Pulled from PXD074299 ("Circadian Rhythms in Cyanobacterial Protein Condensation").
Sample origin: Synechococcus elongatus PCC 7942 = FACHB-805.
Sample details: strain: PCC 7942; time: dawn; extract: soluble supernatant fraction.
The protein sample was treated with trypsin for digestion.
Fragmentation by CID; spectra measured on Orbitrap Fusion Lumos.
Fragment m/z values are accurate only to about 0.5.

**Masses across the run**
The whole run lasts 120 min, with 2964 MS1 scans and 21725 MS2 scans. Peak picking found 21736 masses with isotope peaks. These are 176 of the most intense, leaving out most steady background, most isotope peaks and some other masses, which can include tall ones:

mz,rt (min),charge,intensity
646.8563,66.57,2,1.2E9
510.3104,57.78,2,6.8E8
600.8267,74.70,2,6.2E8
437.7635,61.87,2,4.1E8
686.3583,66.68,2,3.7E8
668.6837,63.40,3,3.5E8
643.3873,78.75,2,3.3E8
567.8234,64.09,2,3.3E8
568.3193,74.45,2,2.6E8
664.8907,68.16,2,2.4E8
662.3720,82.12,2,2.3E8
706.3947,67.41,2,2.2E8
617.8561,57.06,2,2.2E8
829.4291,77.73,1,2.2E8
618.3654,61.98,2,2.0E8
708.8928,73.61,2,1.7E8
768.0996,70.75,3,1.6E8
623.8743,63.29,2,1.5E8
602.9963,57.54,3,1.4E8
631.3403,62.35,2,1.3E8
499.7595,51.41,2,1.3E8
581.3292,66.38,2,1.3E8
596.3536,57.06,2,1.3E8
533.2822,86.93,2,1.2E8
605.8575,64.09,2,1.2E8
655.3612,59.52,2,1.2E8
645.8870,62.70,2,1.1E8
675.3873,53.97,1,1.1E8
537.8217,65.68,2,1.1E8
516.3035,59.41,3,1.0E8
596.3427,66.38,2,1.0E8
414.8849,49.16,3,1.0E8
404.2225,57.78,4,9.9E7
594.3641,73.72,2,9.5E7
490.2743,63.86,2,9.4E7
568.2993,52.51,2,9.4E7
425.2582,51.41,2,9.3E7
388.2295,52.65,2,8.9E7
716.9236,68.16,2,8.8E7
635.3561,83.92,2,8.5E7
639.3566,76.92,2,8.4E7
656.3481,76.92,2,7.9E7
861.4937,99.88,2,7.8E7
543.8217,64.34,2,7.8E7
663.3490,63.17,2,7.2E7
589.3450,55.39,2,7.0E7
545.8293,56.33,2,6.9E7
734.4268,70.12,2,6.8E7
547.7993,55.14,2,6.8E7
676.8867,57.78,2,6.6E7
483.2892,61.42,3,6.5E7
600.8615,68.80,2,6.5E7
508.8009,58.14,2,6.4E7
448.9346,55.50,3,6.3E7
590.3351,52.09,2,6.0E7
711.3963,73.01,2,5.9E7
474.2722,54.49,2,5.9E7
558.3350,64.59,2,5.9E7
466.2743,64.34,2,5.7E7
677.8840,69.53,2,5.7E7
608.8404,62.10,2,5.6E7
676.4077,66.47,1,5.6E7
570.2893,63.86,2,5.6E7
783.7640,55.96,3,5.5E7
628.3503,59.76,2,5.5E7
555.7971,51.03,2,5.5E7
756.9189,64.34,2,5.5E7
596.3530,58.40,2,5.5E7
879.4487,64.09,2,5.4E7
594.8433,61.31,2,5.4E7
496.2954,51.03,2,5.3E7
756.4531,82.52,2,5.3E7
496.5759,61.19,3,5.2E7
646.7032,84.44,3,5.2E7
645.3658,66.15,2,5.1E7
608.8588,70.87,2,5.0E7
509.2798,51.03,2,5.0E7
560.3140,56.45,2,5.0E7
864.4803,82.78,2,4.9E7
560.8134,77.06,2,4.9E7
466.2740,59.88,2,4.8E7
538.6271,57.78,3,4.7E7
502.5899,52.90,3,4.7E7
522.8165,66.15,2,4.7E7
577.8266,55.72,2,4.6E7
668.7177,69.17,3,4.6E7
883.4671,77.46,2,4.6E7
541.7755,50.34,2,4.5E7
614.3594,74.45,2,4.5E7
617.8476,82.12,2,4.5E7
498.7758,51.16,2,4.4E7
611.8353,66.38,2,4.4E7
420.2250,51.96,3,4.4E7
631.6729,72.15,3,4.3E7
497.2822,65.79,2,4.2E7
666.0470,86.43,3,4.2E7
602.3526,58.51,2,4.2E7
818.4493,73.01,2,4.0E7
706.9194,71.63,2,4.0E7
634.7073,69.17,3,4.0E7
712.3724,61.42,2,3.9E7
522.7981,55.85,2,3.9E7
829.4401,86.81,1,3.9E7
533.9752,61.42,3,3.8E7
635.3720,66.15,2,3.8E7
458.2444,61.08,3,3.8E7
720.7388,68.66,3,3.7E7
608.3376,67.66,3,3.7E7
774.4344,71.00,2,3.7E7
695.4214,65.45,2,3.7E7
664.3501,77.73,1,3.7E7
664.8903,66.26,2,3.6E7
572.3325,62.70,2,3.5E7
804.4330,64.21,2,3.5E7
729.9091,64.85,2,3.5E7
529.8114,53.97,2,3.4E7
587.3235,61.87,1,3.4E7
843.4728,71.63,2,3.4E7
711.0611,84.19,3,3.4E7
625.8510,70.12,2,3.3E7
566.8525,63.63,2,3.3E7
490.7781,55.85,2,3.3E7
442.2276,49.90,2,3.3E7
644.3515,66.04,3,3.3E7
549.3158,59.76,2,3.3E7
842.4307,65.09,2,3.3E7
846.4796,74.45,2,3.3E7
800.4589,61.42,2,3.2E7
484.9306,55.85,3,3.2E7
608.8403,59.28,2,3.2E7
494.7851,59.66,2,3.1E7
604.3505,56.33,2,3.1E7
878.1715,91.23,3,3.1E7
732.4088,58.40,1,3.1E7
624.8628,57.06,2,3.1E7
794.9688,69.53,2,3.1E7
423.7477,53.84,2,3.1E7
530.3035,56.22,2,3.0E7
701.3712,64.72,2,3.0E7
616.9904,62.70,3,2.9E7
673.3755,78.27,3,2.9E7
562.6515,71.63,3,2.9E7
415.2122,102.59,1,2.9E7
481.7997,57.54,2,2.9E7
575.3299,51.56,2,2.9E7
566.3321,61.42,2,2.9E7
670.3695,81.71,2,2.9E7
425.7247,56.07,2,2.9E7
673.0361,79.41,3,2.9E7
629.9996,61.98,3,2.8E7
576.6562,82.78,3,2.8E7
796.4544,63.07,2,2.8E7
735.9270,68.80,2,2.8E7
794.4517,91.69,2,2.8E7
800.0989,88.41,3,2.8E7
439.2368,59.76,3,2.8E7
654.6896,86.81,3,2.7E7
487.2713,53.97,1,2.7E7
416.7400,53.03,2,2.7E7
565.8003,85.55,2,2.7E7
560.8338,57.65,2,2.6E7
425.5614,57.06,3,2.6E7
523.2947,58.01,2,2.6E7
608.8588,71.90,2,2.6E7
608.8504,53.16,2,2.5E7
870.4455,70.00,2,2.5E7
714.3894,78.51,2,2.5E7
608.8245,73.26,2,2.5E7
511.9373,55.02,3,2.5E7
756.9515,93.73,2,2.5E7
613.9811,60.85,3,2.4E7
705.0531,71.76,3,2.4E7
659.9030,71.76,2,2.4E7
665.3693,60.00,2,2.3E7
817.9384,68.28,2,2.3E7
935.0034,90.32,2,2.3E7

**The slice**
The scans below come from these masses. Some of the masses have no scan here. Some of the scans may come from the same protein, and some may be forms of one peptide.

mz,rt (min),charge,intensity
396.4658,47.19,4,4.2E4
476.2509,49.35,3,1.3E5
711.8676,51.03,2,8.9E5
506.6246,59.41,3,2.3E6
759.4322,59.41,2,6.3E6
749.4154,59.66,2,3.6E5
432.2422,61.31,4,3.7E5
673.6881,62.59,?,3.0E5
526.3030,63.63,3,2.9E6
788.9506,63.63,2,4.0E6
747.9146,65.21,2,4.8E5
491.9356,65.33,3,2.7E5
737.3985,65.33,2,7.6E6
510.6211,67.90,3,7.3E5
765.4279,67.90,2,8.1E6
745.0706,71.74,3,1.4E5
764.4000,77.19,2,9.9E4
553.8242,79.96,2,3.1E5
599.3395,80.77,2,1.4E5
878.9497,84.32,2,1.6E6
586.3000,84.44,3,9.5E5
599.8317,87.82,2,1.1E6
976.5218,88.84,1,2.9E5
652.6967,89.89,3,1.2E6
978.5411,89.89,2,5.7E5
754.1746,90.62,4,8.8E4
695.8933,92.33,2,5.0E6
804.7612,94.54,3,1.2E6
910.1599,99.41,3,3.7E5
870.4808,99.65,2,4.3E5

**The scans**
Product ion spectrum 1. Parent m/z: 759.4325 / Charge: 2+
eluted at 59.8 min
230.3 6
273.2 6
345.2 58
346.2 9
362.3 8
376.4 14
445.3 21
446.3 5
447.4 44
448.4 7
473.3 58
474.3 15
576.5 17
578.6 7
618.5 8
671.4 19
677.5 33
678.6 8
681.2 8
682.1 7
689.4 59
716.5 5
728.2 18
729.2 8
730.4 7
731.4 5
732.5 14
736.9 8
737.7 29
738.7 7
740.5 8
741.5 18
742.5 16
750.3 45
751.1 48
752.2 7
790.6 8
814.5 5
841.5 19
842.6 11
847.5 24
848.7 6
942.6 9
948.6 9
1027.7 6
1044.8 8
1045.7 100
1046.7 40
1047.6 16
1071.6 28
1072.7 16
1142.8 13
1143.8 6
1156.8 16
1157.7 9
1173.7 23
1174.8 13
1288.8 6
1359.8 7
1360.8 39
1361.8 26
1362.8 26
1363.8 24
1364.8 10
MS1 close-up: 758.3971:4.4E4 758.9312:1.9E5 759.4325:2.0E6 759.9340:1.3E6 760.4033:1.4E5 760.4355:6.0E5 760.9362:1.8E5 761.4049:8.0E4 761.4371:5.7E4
ID: [TMT6plex]-DQPTGLTEAK[TMT6plex] (0.99)
Protein: Isoleucine--tRNA ligase (ileS, Q5N1G1)
Peak labels: 1045.7: y8, 345.2: b1, 473.3: b2, 750.3: prec-H2O^2, 447.4: y2, 1046.7: y8+i, 677.5: y4, 1071.6: b8, 847.5: y6, 1173.7: y9, 445.3: a2, 671.4: b4, 841.5: b6, 576.5: y3, 1072.7: b8+i, 474.3: b2+i, 376.4: y1, 1174.8: y9+i, 1142.8: b9, 842.6: b6+i, 942.6: b7, 948.6: y7, 678.6: y4+i, 790.6: y5, 448.4: y2+i, 848.7: y6+i, 1027.7: y8-H2O, 1143.8: b9+i

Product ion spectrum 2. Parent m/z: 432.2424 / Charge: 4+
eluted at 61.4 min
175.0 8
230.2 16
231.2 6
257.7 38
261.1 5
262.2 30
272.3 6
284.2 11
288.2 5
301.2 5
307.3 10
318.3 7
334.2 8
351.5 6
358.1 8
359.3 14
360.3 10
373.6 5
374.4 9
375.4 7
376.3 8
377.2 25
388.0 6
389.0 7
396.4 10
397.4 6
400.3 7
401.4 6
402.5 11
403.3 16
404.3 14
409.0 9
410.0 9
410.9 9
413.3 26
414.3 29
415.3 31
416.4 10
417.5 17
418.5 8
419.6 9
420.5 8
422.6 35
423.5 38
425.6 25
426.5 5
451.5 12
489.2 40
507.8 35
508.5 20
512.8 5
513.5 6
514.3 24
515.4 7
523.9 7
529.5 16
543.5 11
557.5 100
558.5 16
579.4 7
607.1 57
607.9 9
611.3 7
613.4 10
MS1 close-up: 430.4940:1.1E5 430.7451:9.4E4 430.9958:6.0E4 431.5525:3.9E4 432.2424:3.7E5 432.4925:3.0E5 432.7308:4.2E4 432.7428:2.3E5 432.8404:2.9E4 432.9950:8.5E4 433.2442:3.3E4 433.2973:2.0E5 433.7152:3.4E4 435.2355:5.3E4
ID: [TMT6plex]-DRAELSLVVHDSR (0.99)
Protein: Peptidase C14 caspase domain-containing protein (Synpcc7942_0296, Q31RJ1)
Peak labels: 557.5: b8^2, 607.1: b9^2, 489.2: b11^3, 257.7: y4^2, 507.8: b7^2, 262.2: y2, 413.3: y7^2, 377.2: y3, 514.3: y4, 451.5: b6^2, 613.4: y5 or y11^2, 307.3: y5^2, 175.0: y1, 515.4: y4+i, 513.5: y9^2

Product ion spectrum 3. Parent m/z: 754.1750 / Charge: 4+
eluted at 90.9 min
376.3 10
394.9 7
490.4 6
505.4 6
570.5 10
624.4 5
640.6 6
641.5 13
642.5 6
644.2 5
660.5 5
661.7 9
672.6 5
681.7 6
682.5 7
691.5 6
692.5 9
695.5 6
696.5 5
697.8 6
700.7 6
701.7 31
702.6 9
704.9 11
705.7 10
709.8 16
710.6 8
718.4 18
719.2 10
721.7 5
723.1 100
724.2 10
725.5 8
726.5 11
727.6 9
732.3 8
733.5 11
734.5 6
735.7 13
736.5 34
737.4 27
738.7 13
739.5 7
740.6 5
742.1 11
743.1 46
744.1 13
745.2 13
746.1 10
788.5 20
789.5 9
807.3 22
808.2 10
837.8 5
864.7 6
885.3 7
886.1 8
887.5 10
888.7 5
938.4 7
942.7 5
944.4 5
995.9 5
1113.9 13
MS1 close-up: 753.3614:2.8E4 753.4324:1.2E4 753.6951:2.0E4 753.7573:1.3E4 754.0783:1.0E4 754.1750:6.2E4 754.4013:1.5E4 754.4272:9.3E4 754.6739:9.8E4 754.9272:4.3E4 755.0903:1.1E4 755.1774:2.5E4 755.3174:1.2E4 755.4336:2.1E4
ID: [TMT6plex]-FLLGNLHDFDPAK[TMT6plex]DALPWEK[TMT6plex] (0.99)
Protein: Isoleucine--tRNA ligase (ileS, Q5N1G1)
Peak labels: 723.1: y8^2, 743.1: b16^3, 701.7: b10^2, 807.3: y10^2, 788.5: y4, 709.8: y14^3, 1113.9: b16^2, 376.3: y1, 570.5: b8^2, 887.5: b6, 692.5: b10-H2O^2, 789.5: y4+i, 691.5: y3, 864.7: y11^2, 505.4: y2, 490.4: b2, 660.5: b4

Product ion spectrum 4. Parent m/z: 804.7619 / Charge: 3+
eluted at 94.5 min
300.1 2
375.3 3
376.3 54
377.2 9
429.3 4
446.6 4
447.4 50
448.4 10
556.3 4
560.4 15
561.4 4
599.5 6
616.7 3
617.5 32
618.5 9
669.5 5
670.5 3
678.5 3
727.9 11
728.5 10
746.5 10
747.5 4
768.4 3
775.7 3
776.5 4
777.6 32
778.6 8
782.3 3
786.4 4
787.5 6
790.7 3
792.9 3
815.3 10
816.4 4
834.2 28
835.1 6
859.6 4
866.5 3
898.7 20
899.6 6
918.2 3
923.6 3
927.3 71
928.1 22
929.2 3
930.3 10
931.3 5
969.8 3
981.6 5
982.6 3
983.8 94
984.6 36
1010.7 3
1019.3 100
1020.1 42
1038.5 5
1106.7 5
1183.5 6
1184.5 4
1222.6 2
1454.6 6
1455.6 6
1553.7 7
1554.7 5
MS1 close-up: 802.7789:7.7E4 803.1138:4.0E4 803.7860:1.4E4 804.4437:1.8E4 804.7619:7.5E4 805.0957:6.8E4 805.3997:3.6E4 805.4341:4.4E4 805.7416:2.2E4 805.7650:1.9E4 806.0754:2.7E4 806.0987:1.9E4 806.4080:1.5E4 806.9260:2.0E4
ID: SGTYFC[Carbamidomethyl]VDPGVTAVVLEGLAK[TMT6plex] (0.99)
Protein: Ferredoxin-thioredoxin reductase, catalytic chain (Synpcc7942_1734, Q31MF5)
Peak labels: 1019.3: b20^2, 983.8: b19^2, 927.3: b18^2, 376.3: y1, 447.4: y2, 617.5: y4, 777.6: b15^2, 834.2: b16^2, 898.7: b17^2, 560.4: y3, 727.9: b14^2, 815.3: b7, 930.3: b8, 746.5: y5, 448.4: y2+i, 377.2: y1+i, 618.5: y4+i, 1553.7: b15, 1454.6: b14, 1455.6: b14+i, 1183.5: b11, 599.5: y4-H2O, 1554.7: b15+i, 931.3: b8+i, 429.3: y2-H2O, 816.4: b7+i, 556.3: b5, 1184.5: b11+i, 859.6: y6, 561.4: y3+i, 747.5: y5+i, 678.5: b13^2, 768.4: b15-H2O^2

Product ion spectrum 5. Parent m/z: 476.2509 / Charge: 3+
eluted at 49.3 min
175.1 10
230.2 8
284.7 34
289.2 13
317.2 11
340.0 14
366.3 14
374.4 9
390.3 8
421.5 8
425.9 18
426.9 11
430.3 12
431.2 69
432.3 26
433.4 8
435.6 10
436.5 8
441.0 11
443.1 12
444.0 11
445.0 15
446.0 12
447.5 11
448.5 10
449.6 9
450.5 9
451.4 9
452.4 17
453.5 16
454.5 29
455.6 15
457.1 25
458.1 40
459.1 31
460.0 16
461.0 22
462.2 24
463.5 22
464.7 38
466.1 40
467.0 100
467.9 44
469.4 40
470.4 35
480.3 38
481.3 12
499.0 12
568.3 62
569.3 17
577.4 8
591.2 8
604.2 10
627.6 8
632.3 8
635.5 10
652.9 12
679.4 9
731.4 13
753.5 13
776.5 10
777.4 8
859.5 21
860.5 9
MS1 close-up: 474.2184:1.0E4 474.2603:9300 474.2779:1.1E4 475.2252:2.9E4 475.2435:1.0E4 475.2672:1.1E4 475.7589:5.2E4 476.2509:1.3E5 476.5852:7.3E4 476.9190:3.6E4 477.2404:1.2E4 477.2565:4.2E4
ID: [TMT6plex]-SYPPGQHGQAR (0.99)
Protein: Small ribosomal subunit protein uS4 (rpsD, Q31N52)
Peak labels: 431.2: y4, 568.3: y5, 480.3: b2, 284.7: y5^2, 432.3: y4+i, 859.5: b6, 425.9: y8^2, 452.4: a2, 569.3: y5+i, 366.3: b5^2, 289.2: a1 or b3^2, 753.5: y7, 731.4: b5, 481.3: b2+i, 499.0: b7^2, 430.3: b6^2, 317.2: b1, 175.1: y1, 374.4: y3, 860.5: b6+i, 577.4: b3, 591.2: b9^2

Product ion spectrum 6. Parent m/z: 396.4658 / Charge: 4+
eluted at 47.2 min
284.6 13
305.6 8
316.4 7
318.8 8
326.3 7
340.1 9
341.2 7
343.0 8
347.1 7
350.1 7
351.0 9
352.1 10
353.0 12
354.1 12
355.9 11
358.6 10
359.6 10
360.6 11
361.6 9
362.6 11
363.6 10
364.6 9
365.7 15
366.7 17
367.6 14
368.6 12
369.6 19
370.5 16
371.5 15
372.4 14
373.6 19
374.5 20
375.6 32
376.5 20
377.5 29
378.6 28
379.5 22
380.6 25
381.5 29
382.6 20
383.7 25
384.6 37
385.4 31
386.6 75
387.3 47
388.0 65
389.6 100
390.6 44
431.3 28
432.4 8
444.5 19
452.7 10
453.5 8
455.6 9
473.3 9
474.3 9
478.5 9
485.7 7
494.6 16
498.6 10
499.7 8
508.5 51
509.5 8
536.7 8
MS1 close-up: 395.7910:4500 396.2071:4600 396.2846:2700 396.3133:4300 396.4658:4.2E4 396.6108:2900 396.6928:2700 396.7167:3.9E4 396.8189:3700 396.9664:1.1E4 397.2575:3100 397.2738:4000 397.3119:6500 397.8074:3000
Compared with scan 5, this peptide measures about 156.10 Da heavier. Recurring here: that scan's y3 and y4. Shifted by that mass, divided by the ion's charge: scan 5's b6^2 to 508.5 (b7^2 here).
ID: [TMT6plex]-RSYPPGQHGQAR (0.95)
Protein: Small ribosomal subunit protein uS4 (rpsD, Q31N52)
Peak labels: 386.6: b1, 508.5: b7^2, 431.3: y4, 374.5: y3, 432.4: y4+i

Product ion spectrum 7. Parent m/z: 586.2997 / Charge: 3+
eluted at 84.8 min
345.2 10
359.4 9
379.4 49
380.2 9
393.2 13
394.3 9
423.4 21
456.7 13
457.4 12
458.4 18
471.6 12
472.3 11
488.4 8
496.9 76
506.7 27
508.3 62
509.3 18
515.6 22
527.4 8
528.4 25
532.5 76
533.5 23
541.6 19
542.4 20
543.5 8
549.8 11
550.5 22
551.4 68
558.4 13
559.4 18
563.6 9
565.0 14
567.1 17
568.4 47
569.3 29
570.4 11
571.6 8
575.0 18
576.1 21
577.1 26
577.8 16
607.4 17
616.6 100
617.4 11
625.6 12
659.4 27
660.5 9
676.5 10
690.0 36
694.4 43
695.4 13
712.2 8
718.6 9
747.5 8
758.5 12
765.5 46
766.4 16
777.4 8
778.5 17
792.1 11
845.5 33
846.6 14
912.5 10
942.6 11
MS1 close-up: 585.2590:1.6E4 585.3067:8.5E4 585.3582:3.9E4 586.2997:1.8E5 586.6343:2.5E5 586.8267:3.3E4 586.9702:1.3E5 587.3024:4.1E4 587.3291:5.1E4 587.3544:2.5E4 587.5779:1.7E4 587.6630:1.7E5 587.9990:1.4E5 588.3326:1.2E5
ID: [TMT6plex]-ATEQWFASVEGFR (0.99)
Protein: Isoleucine--tRNA ligase (ileS, Q5N1G1)
Peak labels: 616.6: b9-H2O^2, 496.9: b6^2, 532.5: b7^2, 508.3: y4, 379.4: y3, 765.5: y7, 694.4: y6, 690.0: b10^2, 845.5: b5, 659.4: b4, 576.1: b8^2, 509.3: y4+i, 607.4: y5, 766.4: y7+i, 846.6: b5+i, 695.4: y6+i, 456.7: y8^2, 625.6: b9^2, 792.1: b12^2, 549.8: y9^2, 912.5: y8, 660.5: b4+i, 718.6: b11^2, 380.2: y3+i

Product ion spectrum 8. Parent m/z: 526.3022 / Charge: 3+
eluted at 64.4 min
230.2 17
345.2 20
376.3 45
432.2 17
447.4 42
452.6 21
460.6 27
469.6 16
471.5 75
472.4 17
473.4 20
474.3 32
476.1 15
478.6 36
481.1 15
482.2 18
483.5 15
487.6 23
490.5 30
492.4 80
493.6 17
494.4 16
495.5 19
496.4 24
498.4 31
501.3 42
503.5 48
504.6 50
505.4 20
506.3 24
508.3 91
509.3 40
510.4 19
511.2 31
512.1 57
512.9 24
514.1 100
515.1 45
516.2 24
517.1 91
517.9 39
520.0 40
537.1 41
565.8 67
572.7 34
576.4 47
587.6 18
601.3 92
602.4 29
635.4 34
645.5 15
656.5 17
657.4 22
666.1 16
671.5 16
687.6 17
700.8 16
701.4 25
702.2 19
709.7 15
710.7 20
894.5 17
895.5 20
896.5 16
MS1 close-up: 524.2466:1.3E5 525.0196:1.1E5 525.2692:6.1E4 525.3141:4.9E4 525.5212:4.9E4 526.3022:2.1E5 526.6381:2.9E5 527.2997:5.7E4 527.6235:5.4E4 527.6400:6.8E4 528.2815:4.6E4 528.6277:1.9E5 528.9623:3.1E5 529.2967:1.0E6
ID: [TMT6plex]-DQAIGSSLEAK[TMT6plex] (0.99)
Protein: Isoleucine--tRNA ligase (ileS, Q5N1G1)
Peak labels: 601.3: b10^2, 565.8: b9^2, 576.4: y3, 376.3: y1, 501.3: b8^2, 447.4: y2, 657.4: b4, 345.2: b1, 473.4: b2, 432.2: y6^2, 671.5: y4-H2O

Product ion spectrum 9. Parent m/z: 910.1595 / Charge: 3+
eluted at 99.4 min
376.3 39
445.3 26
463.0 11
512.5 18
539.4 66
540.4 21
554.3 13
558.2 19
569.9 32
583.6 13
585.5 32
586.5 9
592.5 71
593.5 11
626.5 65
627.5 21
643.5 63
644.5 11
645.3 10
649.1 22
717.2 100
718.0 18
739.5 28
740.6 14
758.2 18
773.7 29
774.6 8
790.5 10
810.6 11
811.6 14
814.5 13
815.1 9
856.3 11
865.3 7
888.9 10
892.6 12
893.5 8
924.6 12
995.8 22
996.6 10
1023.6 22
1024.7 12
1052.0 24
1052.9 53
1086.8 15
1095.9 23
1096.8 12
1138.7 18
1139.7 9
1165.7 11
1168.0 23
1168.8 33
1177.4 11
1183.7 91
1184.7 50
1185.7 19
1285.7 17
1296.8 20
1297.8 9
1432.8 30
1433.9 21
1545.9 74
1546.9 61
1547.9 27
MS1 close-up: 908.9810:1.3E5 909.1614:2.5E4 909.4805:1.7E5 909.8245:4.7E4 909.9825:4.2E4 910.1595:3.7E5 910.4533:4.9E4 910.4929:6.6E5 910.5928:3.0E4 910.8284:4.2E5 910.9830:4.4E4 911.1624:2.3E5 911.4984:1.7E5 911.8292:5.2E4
ID: [TMT6plex]-QQVPEIVDFFLPM[Oxidation]EALSYK[TMT6plex] (0.99)
Protein: 3-octaprenyl-4hydroxybenzoate decarboxylase (Synpcc7942_2588, Q31K01)
Peak labels: 717.2: b10^2, 1183.7: y8, 1545.9: b11, 592.5: y8^2, 539.4: y2, 626.5: y3, 643.5: b9^2, 1546.9: b11+i, 1184.7: y8+i, 376.3: y1, 585.5: b3, 569.9: b8^2, 1432.8: b10, 773.7: b11^2, 739.5: y4, 1052.0: b16^2, 1095.9: b17^2, 995.8: b15^2, 1023.6: b7, 649.1: y9^2, 1433.9: b10+i, 540.4: y2+i, 627.5: y3+i, 1296.8: y9, 1138.7: b8, 512.5: b7^2, 1285.7: b9, 1086.8: b17-H2O^2 or y7, 811.6: b5, 740.6: y4+i, 924.6: b6, 1024.7: b7+i, 810.6: y5, 463.0: b6^2, 1165.7: y8-H2O, 1177.4: b18^2 or y18-H2O^2, 1139.7: b8+i, 1297.8: y9+i, 586.5: b3+i

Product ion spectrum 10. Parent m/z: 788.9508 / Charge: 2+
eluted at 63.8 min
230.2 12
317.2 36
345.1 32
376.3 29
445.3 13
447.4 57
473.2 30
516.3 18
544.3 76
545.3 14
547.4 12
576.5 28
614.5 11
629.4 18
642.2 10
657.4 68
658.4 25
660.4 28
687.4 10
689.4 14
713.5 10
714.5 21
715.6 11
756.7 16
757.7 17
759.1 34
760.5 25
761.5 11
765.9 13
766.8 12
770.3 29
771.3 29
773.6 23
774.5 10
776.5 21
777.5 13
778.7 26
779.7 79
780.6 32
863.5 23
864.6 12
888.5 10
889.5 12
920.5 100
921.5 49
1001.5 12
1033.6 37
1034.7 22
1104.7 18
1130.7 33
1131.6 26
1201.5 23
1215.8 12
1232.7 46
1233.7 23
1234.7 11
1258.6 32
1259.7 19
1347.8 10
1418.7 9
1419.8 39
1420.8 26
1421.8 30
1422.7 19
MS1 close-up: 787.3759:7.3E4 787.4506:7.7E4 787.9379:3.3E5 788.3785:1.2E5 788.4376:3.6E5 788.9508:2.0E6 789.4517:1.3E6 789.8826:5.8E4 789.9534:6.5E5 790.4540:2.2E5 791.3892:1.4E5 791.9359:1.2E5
Same neutral mass as scan 8, in a different charge state. Shared peaks include that scan's b1, b2, b4, y1, y2 and y3.
ID: [TMT6plex]-DQAIGSSLEAK[TMT6plex] (0.99)
Protein: Isoleucine--tRNA ligase (ileS, Q5N1G1)
Peak labels: 920.5: y7, 779.7: prec-H2O^2, 544.3: b3, 657.4: b4, 447.4: y2, 921.5: y7+i, 1232.7: y10, 1033.6: y8, 317.2: a1, 1130.7: b9, 345.1: b1, 473.2: b2, 376.3: y1, 576.5: y3, 1131.6: b9+i, 658.4: b4+i, 1233.7: y10+i, 1201.5: b10, 863.5: y6, 1034.7: y8+i, 714.5: b5, 776.5: y5, 1104.7: y9, 516.3: a3, 629.4: a4, 689.4: y4, 545.3: b3+i, 445.3: a2, 777.5: y5+i, 864.6: y6+i, 1001.5: b8, 715.6: b5+i, 888.5: b7

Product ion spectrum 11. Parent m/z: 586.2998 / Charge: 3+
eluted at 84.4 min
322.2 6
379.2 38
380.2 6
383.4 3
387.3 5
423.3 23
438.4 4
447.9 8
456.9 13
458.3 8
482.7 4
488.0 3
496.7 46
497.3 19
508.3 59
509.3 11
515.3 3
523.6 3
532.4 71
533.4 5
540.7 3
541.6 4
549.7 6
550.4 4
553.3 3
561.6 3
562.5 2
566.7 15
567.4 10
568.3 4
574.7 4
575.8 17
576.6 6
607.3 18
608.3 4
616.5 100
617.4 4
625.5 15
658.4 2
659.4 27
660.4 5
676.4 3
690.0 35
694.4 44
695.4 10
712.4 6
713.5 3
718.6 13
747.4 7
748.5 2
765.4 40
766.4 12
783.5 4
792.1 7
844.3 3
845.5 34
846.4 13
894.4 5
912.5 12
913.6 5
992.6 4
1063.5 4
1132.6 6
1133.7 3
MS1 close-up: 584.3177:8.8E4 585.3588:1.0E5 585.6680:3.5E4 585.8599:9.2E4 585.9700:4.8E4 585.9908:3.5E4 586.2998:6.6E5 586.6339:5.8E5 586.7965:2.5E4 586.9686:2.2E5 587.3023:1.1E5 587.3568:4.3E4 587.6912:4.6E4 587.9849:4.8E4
Same precursor as scan 7 and at about the same time. Shared peaks include that scan's b12^2, y3, y4, y5, y6, y7, y8 and y8^2.
ID: [TMT6plex]-ATEQWFASVEGFR (0.99)
Protein: Isoleucine--tRNA ligase (ileS, Q5N1G1)
Peak labels: 616.5: b9-H2O^2, 532.4: b7^2, 508.3: y4, 496.7: b6^2, 694.4: y6, 765.4: y7, 379.2: y3, 690.0: b10^2, 845.5: b5, 659.4: b4, 423.3: b5^2, 607.3: y5, 575.8: b8^2, 625.5: b9^2, 566.7: b8-H2O^2, 718.6: b11^2, 456.9: y8^2, 846.4: b5+i, 766.4: y7+i, 912.5: y8, 509.3: y4+i, 695.4: y6+i, 792.1: b12^2, 322.2: y2, 1132.6: b8-H2O, 380.2: y3+i, 894.4: y8-H2O, 660.4: b4+i, 913.6: y8+i, 608.3: y5+i, 1063.5: b7, 992.6: b6, 676.4: y6-H2O, 383.4: y7^2, 1133.7: b8-H2O+i

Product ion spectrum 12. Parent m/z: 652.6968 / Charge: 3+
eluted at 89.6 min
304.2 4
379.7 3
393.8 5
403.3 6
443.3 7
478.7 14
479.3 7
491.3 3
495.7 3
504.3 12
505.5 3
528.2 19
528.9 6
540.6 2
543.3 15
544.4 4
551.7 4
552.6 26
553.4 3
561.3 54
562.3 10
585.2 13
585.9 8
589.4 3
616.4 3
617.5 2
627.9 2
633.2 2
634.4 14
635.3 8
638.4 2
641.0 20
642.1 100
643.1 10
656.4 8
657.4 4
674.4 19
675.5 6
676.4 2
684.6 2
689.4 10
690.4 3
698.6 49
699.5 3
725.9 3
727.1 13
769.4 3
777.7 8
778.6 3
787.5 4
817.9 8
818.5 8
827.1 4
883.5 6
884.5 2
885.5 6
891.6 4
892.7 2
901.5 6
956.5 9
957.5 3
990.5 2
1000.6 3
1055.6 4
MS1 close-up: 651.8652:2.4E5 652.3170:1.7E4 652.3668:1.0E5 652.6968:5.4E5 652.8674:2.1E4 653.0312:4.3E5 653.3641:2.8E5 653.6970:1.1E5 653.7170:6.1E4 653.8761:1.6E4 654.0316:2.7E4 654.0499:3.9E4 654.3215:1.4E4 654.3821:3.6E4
ID: [TMT6plex]-GTDWPVAVNLLGTVER (0.99)
Protein: 3-octaprenyl-4hydroxybenzoate decarboxylase (Synpcc7942_2588, Q31K01)
Peak labels: 642.1: b10^2, 561.3: y5, 698.6: b11^2, 528.2: b8^2, 674.4: y6, 543.3: y5-H2O, 634.4: y12^2, 727.1: b12^2, 585.2: b9^2, 504.3: y4, 562.3: y5+i, 689.4: b4, 956.5: b7, 777.7: b13^2, 656.4: y6-H2O, 403.3: y3, 901.5: y8, 885.5: b6, 675.5: y6+i, 1055.6: b8, 787.5: y7, 304.2: y2, 505.5: y4+i, 690.4: b4+i, 1000.6: y9, 957.5: b7+i

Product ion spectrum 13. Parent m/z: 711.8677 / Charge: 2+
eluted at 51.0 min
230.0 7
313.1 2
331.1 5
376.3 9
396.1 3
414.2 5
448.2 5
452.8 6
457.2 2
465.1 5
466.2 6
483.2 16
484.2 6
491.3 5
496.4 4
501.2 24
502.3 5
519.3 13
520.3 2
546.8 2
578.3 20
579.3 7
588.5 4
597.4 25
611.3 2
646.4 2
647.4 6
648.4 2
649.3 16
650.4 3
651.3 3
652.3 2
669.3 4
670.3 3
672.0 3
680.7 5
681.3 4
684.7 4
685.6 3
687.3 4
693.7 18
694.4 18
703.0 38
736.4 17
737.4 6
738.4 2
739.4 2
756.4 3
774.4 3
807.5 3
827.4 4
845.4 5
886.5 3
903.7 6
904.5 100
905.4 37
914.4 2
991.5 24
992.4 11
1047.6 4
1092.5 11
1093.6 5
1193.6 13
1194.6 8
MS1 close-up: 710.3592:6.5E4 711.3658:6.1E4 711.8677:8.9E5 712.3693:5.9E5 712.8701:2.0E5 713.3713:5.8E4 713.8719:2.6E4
ID: TQTTSPASASDK[TMT6plex] (0.99)
Protein: Ferredoxin-thioredoxin reductase, catalytic chain (Synpcc7942_1734, Q31MF5)
Peak labels: 904.5: y7, 703.0: prec-H2O^2, 905.4: y7+i, 597.4: y10^2, 501.2: b5-H2O, 991.5: y8, 578.3: y3, 736.4: y5, 649.3: y4, 1193.6: y10, 519.3: b5, 1092.5: y9, 992.4: y8+i, 376.3: y1, 1194.6: y10+i, 579.3: y3+i, 230.0: b2, 452.8: y7^2, 737.4: y5+i, 331.1: b3, 414.2: b4-H2O, 845.4: b9, 1093.6: y9+i, 827.4: b9-H2O, 687.3: b7, 669.3: b7-H2O, 1047.6: b11, 496.4: y8^2, 774.4: b8, 807.5: y6, 886.5: y7-H2O, 650.4: y4+i, 756.4: b8-H2O, 520.3: b5+i, 313.1: b3-H2O, 546.8: y9^2, 914.4: b10-H2O

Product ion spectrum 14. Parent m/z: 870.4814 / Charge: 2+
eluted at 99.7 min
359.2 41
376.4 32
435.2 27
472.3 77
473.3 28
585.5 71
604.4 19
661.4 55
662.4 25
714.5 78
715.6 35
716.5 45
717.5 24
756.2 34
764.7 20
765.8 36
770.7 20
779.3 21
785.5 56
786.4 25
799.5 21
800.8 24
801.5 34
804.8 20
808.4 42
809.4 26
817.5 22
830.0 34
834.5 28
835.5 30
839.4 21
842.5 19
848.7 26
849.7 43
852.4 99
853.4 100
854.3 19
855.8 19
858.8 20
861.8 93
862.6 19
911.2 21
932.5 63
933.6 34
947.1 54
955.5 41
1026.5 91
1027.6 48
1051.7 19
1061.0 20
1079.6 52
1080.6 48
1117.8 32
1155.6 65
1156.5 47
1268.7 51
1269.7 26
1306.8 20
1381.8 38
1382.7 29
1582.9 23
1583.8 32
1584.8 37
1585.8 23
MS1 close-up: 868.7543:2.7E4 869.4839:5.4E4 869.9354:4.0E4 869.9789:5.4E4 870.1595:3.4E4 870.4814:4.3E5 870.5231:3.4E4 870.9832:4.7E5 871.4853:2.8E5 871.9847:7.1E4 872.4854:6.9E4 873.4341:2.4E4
ID: [TMT6plex]-ELIEAFFPEFIR (0.99)
Protein: DUF4351 domain-containing protein (Synpcc7942_1061, Q31PC8)
Peak labels: 861.8: prec-H2O^2, 1026.5: y8, 714.5: b4, 472.3: b2, 585.5: b3, 1155.6: y9, 932.5: b6, 785.5: b5, 661.4: y5, 1079.6: b7, 1268.7: y10, 1027.6: y8+i, 1156.5: y9+i, 808.4: y6, 955.5: y7, 359.2: b1, 1381.8: y11, 715.6: b4+i, 933.6: b6+i, 1382.7: y11+i, 473.3: b2+i, 435.2: y3, 809.4: y6+i, 1269.7: y10+i, 662.4: y5+i, 786.4: b5+i

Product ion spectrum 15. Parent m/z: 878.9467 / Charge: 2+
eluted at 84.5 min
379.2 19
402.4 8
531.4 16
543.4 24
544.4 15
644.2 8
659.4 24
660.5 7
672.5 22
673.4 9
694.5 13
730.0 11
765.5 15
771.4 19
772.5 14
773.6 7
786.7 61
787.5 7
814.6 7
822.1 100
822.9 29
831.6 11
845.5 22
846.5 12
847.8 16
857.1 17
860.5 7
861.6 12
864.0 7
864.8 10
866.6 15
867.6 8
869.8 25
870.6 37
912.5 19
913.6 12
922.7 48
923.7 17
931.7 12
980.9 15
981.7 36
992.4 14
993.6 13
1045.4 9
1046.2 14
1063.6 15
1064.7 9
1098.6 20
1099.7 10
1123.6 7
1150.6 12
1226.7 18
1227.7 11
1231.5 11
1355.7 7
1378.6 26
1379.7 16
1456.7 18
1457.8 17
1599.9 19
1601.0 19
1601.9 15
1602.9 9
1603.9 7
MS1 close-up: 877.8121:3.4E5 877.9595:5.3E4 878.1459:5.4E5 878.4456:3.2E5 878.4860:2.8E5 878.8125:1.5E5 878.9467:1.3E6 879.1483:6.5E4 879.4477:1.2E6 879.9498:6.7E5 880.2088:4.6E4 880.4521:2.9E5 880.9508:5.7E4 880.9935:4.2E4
Same neutral mass as scan 11, in a different charge state and at about the same time. Shared peaks include that scan's b4, b5, b6, b7, y3, y6, y7 and y8.
ID: [TMT6plex]-ATEQWFASVEGFR (0.99)
Protein: Isoleucine--tRNA ligase (ileS, Q5N1G1)
Peak labels: 1378.6: b10, 869.8: prec-H2O^2, 659.4: b4, 845.5: b5, 1098.6: y9, 379.2: y3, 912.5: y8, 1456.7: y12, 1226.7: y10, 1457.8: y12+i, 1379.7: b10+i, 531.4: b3, 1063.6: b7, 765.5: y7, 992.4: b6, 694.5: y6, 846.5: b5+i, 913.6: y8+i, 1150.6: b8, 1227.7: y10+i, 1099.7: y9+i, 1064.7: b7+i, 402.4: b2, 1355.7: y11, 660.5: b4+i

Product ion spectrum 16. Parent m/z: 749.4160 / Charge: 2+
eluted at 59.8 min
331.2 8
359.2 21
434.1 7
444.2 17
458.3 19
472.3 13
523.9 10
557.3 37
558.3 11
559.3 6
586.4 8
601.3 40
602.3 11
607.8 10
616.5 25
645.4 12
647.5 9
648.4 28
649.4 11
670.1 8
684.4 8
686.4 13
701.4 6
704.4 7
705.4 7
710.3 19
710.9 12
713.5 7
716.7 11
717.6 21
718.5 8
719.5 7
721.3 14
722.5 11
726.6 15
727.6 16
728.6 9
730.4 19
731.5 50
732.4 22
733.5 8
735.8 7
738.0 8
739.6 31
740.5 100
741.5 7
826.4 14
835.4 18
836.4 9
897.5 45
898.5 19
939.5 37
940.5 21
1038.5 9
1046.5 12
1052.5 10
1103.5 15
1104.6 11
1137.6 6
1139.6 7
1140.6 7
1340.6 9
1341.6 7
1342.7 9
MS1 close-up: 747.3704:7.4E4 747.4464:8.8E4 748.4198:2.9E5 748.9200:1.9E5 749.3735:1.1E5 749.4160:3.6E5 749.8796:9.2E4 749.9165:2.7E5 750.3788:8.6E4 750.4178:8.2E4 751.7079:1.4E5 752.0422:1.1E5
ID: [TMT6plex]-ELEPQIQQQR (0.98)
Protein: Exonuclease RecJ (Synpcc7942_0517, Q31QX0)
Peak labels: 740.5: prec-H2O^2, 897.5: y7, 601.3: b3, 939.5: b6, 359.2: b1, 940.5: b6+i, 898.5: y7+i, 444.2: a2, 826.4: b5, 472.3: b2, 602.3: b3+i, 331.2: a1, 1139.6: y9, 559.3: y4

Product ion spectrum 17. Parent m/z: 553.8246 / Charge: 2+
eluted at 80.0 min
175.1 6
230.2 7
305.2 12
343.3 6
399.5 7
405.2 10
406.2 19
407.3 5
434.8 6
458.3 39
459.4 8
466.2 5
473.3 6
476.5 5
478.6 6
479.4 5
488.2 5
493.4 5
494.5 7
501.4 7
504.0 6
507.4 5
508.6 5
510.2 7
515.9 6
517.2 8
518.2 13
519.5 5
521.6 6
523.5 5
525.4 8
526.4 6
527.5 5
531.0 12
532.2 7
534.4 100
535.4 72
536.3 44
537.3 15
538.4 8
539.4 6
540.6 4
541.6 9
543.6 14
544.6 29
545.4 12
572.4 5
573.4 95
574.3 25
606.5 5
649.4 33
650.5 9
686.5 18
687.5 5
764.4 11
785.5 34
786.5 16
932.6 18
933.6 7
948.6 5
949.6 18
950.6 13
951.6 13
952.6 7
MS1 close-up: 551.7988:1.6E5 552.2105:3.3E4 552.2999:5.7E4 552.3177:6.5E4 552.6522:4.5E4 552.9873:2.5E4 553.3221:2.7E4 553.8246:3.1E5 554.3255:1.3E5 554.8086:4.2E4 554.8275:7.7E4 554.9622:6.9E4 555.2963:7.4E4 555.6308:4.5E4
ID: [TMT6plex]-LDN[Deamidated]LVFR (0.99)
Protein: Small ribosomal subunit protein uS4 (rpsD, Q31N52)
Peak labels: 534.4: y4, 573.4: b3, 458.3: b2, 785.5: b5, 649.4: y5, 574.3: b3+i, 686.5: b4, 932.6: b6, 786.5: b5+i, 305.2: y2-NH3, 764.4: y6, 650.5: y5+i, 459.4: b2+i, 933.6: b6+i, 175.1: y1, 343.3: b1, 687.5: b4+i

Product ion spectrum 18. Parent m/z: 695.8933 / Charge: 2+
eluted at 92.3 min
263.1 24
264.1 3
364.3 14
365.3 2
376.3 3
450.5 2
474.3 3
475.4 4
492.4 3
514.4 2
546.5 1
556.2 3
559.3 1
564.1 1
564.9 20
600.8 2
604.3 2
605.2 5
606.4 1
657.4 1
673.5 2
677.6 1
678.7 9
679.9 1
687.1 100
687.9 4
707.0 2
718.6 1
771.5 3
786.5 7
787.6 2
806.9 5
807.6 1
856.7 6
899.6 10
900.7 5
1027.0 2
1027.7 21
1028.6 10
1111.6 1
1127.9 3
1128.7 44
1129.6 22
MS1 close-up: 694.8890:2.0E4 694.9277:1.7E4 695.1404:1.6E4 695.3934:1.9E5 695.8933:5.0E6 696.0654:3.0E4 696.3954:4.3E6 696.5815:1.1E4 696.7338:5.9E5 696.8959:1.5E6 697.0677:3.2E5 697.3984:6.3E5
ID: [TMT6plex]-DTLNLLQTPF (0.99)
Protein: Isoleucine--tRNA ligase (ileS, Q5N1G1)
Peak labels: 687.1: prec-H2O^2, 1128.7: b8, 263.1: y2, 1129.6: b8+i, 1027.7: b7, 364.3: y3, 899.6: b6, 786.5: b5, 900.7: b6+i, 605.2: y5, 475.4: y4-NH3, 492.4: y4, 474.3: y4-H2O, 673.5: b4, 787.6: b5+i, 365.3: y3+i, 1111.6: b8-NH3, 559.3: b3, 606.4: y5+i

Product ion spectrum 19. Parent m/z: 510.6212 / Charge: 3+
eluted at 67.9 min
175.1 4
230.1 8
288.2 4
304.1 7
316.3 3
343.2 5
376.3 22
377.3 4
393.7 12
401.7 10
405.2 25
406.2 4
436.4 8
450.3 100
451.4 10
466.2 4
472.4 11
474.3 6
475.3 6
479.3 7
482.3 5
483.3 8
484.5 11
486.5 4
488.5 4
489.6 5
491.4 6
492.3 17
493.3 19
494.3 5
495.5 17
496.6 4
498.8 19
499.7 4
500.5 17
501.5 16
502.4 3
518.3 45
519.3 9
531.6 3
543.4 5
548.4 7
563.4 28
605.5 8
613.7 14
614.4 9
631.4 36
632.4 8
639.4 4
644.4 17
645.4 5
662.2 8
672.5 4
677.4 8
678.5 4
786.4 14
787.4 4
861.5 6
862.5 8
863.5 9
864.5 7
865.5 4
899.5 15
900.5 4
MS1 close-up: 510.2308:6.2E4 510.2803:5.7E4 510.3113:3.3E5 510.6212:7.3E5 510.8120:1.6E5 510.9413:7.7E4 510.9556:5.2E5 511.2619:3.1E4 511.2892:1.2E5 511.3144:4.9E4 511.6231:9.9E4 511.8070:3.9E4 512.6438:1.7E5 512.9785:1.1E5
ID: [TMT6plex]-QGGAENLLLTER (0.99)
Protein: 2-dehydro-3-deoxyphosphooctonate aldolase (kdsA, Q31KV0)
Peak labels: 450.3: b7^2, 518.3: y4, 631.4: y5, 563.4: b9^2, 405.2: y3, 644.4: a5, 899.5: b7, 786.4: b6, 393.7: b6^2, 472.4: b3, 519.3: y4+i, 632.4: y5+i, 304.1: y2, 543.4: b4, 900.5: b7+i, 175.1: y1, 406.2: y3+i, 787.4: b6+i, 672.5: b5

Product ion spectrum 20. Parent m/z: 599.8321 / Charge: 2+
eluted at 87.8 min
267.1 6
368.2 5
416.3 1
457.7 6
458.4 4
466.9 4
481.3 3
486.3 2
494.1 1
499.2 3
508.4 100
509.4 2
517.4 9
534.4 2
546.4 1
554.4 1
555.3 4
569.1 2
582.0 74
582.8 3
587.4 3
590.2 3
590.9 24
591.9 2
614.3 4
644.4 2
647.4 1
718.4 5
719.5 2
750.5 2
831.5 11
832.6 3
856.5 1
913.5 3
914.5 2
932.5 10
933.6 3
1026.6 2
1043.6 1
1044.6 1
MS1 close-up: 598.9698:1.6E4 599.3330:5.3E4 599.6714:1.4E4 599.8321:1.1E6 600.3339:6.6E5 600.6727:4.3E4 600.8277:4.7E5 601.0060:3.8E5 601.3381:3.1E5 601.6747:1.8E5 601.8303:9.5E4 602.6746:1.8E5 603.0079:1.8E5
ID: [TMT6plex]-DPIYLTTF (0.98)
Protein: 3-octaprenyl-4hydroxybenzoate decarboxylase (Synpcc7942_2588, Q31K01)
Peak labels: 590.9: prec-H2O^2, 831.5: b5, 932.5: b6, 267.1: y2, 368.2: y3, 718.4: b4, 555.3: b3, 832.6: b5+i, 933.6: b6+i, 481.3: y4, 644.4: y5, 719.5: b4+i

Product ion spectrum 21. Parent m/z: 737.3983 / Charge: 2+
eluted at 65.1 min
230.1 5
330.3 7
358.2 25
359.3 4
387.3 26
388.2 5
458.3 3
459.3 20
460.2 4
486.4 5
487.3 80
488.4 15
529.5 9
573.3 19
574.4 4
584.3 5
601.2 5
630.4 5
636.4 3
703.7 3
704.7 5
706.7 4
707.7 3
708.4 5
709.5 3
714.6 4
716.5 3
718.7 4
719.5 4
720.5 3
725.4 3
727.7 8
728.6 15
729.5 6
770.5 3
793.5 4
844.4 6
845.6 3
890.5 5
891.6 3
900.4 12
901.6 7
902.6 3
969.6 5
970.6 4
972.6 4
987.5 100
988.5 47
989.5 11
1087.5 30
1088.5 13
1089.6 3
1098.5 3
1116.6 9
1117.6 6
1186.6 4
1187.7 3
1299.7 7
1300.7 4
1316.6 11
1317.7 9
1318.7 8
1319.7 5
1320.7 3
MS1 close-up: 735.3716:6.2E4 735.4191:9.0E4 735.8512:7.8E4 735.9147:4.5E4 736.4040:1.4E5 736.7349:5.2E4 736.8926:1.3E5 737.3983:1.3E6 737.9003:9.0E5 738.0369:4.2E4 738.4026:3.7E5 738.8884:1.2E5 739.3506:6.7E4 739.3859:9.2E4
ID: [TMT6plex]-QEPPYGADVLR (0.99)
Protein: Isoleucine--tRNA ligase (ileS, Q5N1G1)
Peak labels: 987.5: y9, 487.3: b2, 988.5: y9+i, 1087.5: b8, 387.3: y3, 358.2: b1, 459.3: a2, 573.3: y5, 728.6: prec-H2O^2, 488.4: b2+i, 1088.5: b8+i, 1116.6: y10, 330.3: a1, 1299.7: b10, 844.4: b5, 1117.6: y10+i, 388.2: y3+i, 584.3: b3, 969.6: y9-H2O, 890.5: y8, 630.4: y6, 1186.6: b9, 574.4: y5+i, 359.3: b1+i, 1300.7: b10+i, 972.6: b7, 793.5: y7, 1098.5: y10-H2O, 891.6: y8+i, 1187.7: b9+i, 845.6: b5+i

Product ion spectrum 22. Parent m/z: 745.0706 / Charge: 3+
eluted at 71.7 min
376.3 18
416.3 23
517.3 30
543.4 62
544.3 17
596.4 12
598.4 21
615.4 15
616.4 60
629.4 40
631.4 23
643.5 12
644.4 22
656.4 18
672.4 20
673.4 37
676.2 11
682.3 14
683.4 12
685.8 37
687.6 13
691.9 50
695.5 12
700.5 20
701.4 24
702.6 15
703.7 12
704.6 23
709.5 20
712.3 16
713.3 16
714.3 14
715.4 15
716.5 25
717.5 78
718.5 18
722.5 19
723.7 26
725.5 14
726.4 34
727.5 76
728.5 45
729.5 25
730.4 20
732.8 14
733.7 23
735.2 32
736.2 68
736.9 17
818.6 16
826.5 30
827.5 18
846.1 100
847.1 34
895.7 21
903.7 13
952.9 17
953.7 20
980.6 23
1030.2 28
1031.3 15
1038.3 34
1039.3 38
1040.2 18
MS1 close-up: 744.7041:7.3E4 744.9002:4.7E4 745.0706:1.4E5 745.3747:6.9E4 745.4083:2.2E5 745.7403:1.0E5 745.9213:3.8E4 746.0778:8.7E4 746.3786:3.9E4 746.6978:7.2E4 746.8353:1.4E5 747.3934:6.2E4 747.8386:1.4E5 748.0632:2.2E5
ID: [TMT6plex]-VVDIASYNC[Carbamidomethyl]RPGEVIGVR (0.99)
Protein: Small ribosomal subunit protein uS4 (rpsD, Q31N52)
Peak labels: 846.1: y15^2 or b13^2, 727.5: b5, 543.4: y5 or b3, 728.5: b5+i, 826.5: y8, 1030.2: b17^2, 980.6: b16^2, 704.6: b10^2, 895.7: b14^2, 672.4: y6, 827.5: y8+i, 656.4: b4, 903.7: y16^2, 695.5: b10-H2O^2

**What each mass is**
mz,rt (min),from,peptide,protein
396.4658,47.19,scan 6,[TMT6plex]-RSYPPGQHGQAR,rpsD
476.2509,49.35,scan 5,[TMT6plex]-SYPPGQHGQAR,rpsD
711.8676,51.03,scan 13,TQTTSPASASDK[TMT6plex],"Ferredoxin-thioredoxin reductase, catalytic chain (Q31MF5)"
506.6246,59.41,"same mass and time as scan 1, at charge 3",[TMT6plex]-DQPTGLTEAK[TMT6plex],ileS
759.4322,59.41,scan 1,[TMT6plex]-DQPTGLTEAK[TMT6plex],ileS
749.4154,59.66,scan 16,[TMT6plex]-ELEPQIQQQR,Exonuclease RecJ (Q31QX0)
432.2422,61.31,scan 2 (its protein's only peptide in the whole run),[TMT6plex]-DRAELSLVVHDSR,Peptidase C14 caspase domain-containing protein (Q31RJ1) (rests on one peptide)
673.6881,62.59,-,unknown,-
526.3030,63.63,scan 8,[TMT6plex]-DQAIGSSLEAK[TMT6plex],ileS
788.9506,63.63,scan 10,[TMT6plex]-DQAIGSSLEAK[TMT6plex],ileS
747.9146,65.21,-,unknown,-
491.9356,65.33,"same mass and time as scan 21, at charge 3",[TMT6plex]-QEPPYGADVLR,ileS
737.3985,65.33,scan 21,[TMT6plex]-QEPPYGADVLR,ileS
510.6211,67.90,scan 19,[TMT6plex]-QGGAENLLLTER,kdsA
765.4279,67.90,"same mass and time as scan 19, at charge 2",[TMT6plex]-QGGAENLLLTER,kdsA
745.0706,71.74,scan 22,[TMT6plex]-VVDIASYNC[Carbamidomethyl]RPGEVIGVR,rpsD
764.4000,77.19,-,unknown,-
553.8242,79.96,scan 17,[TMT6plex]-LDN[Deamidated]LVFR,rpsD
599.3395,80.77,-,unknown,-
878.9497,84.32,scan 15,[TMT6plex]-ATEQWFASVEGFR,ileS
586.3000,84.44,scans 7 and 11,[TMT6plex]-ATEQWFASVEGFR,ileS
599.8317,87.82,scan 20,[TMT6plex]-DPIYLTTF,3-octaprenyl-4hydroxybenzoate decarboxylase (Q31K01)
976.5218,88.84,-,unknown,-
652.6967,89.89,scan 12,[TMT6plex]-GTDWPVAVNLLGTVER,3-octaprenyl-4hydroxybenzoate decarboxylase (Q31K01)
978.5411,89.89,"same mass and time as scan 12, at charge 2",[TMT6plex]-GTDWPVAVNLLGTVER,3-octaprenyl-4hydroxybenzoate decarboxylase (Q31K01)
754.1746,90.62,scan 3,[TMT6plex]-FLLGNLHDFDPAK[TMT6plex]DALPWEK[TMT6plex],ileS
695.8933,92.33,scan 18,[TMT6plex]-DTLNLLQTPF,ileS
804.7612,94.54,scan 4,SGTYFC[Carbamidomethyl]VDPGVTAVVLEGLAK[TMT6plex],"Ferredoxin-thioredoxin reductase, catalytic chain (Q31MF5)"
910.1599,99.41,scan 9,[TMT6plex]-QQVPEIVDFFLPM[Oxidation]EALSYK[TMT6plex],3-octaprenyl-4hydroxybenzoate decarboxylase (Q31K01)
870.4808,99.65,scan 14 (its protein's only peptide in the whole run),[TMT6plex]-ELIEAFFPEFIR,DUF4351 domain-containing protein (Q31PC8) (rests on one peptide)

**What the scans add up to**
- Scans 1, 3, 7, 8, 10, 11, 15, 18 and 21: 6 peptides of Isoleucine--tRNA ligase (ileS, Q5N1G1). These scans cover residues 9-18, 420-432, 628-638, 673-692, 840-850 and 894-903 of its 954 residues.
- Scans 4 and 13: 2 peptides of Ferredoxin-thioredoxin reductase, catalytic chain (Synpcc7942_1734, Q31MF5). These scans cover residues 2-13 and 29-49 of its 120 residues.
- Scans 5, 6, 17 and 22: 4 peptides of Small ribosomal subunit protein uS4 (rpsD, Q31N52). These scans cover residues 28-39, 92-98 and 123-140 of its 202 residues.
- Scans 9, 12 and 20: 3 peptides of 3-octaprenyl-4hydroxybenzoate decarboxylase (Synpcc7942_2588, Q31K01). These scans cover residues 53-68, 308-315 and 340-358 of its 506 residues.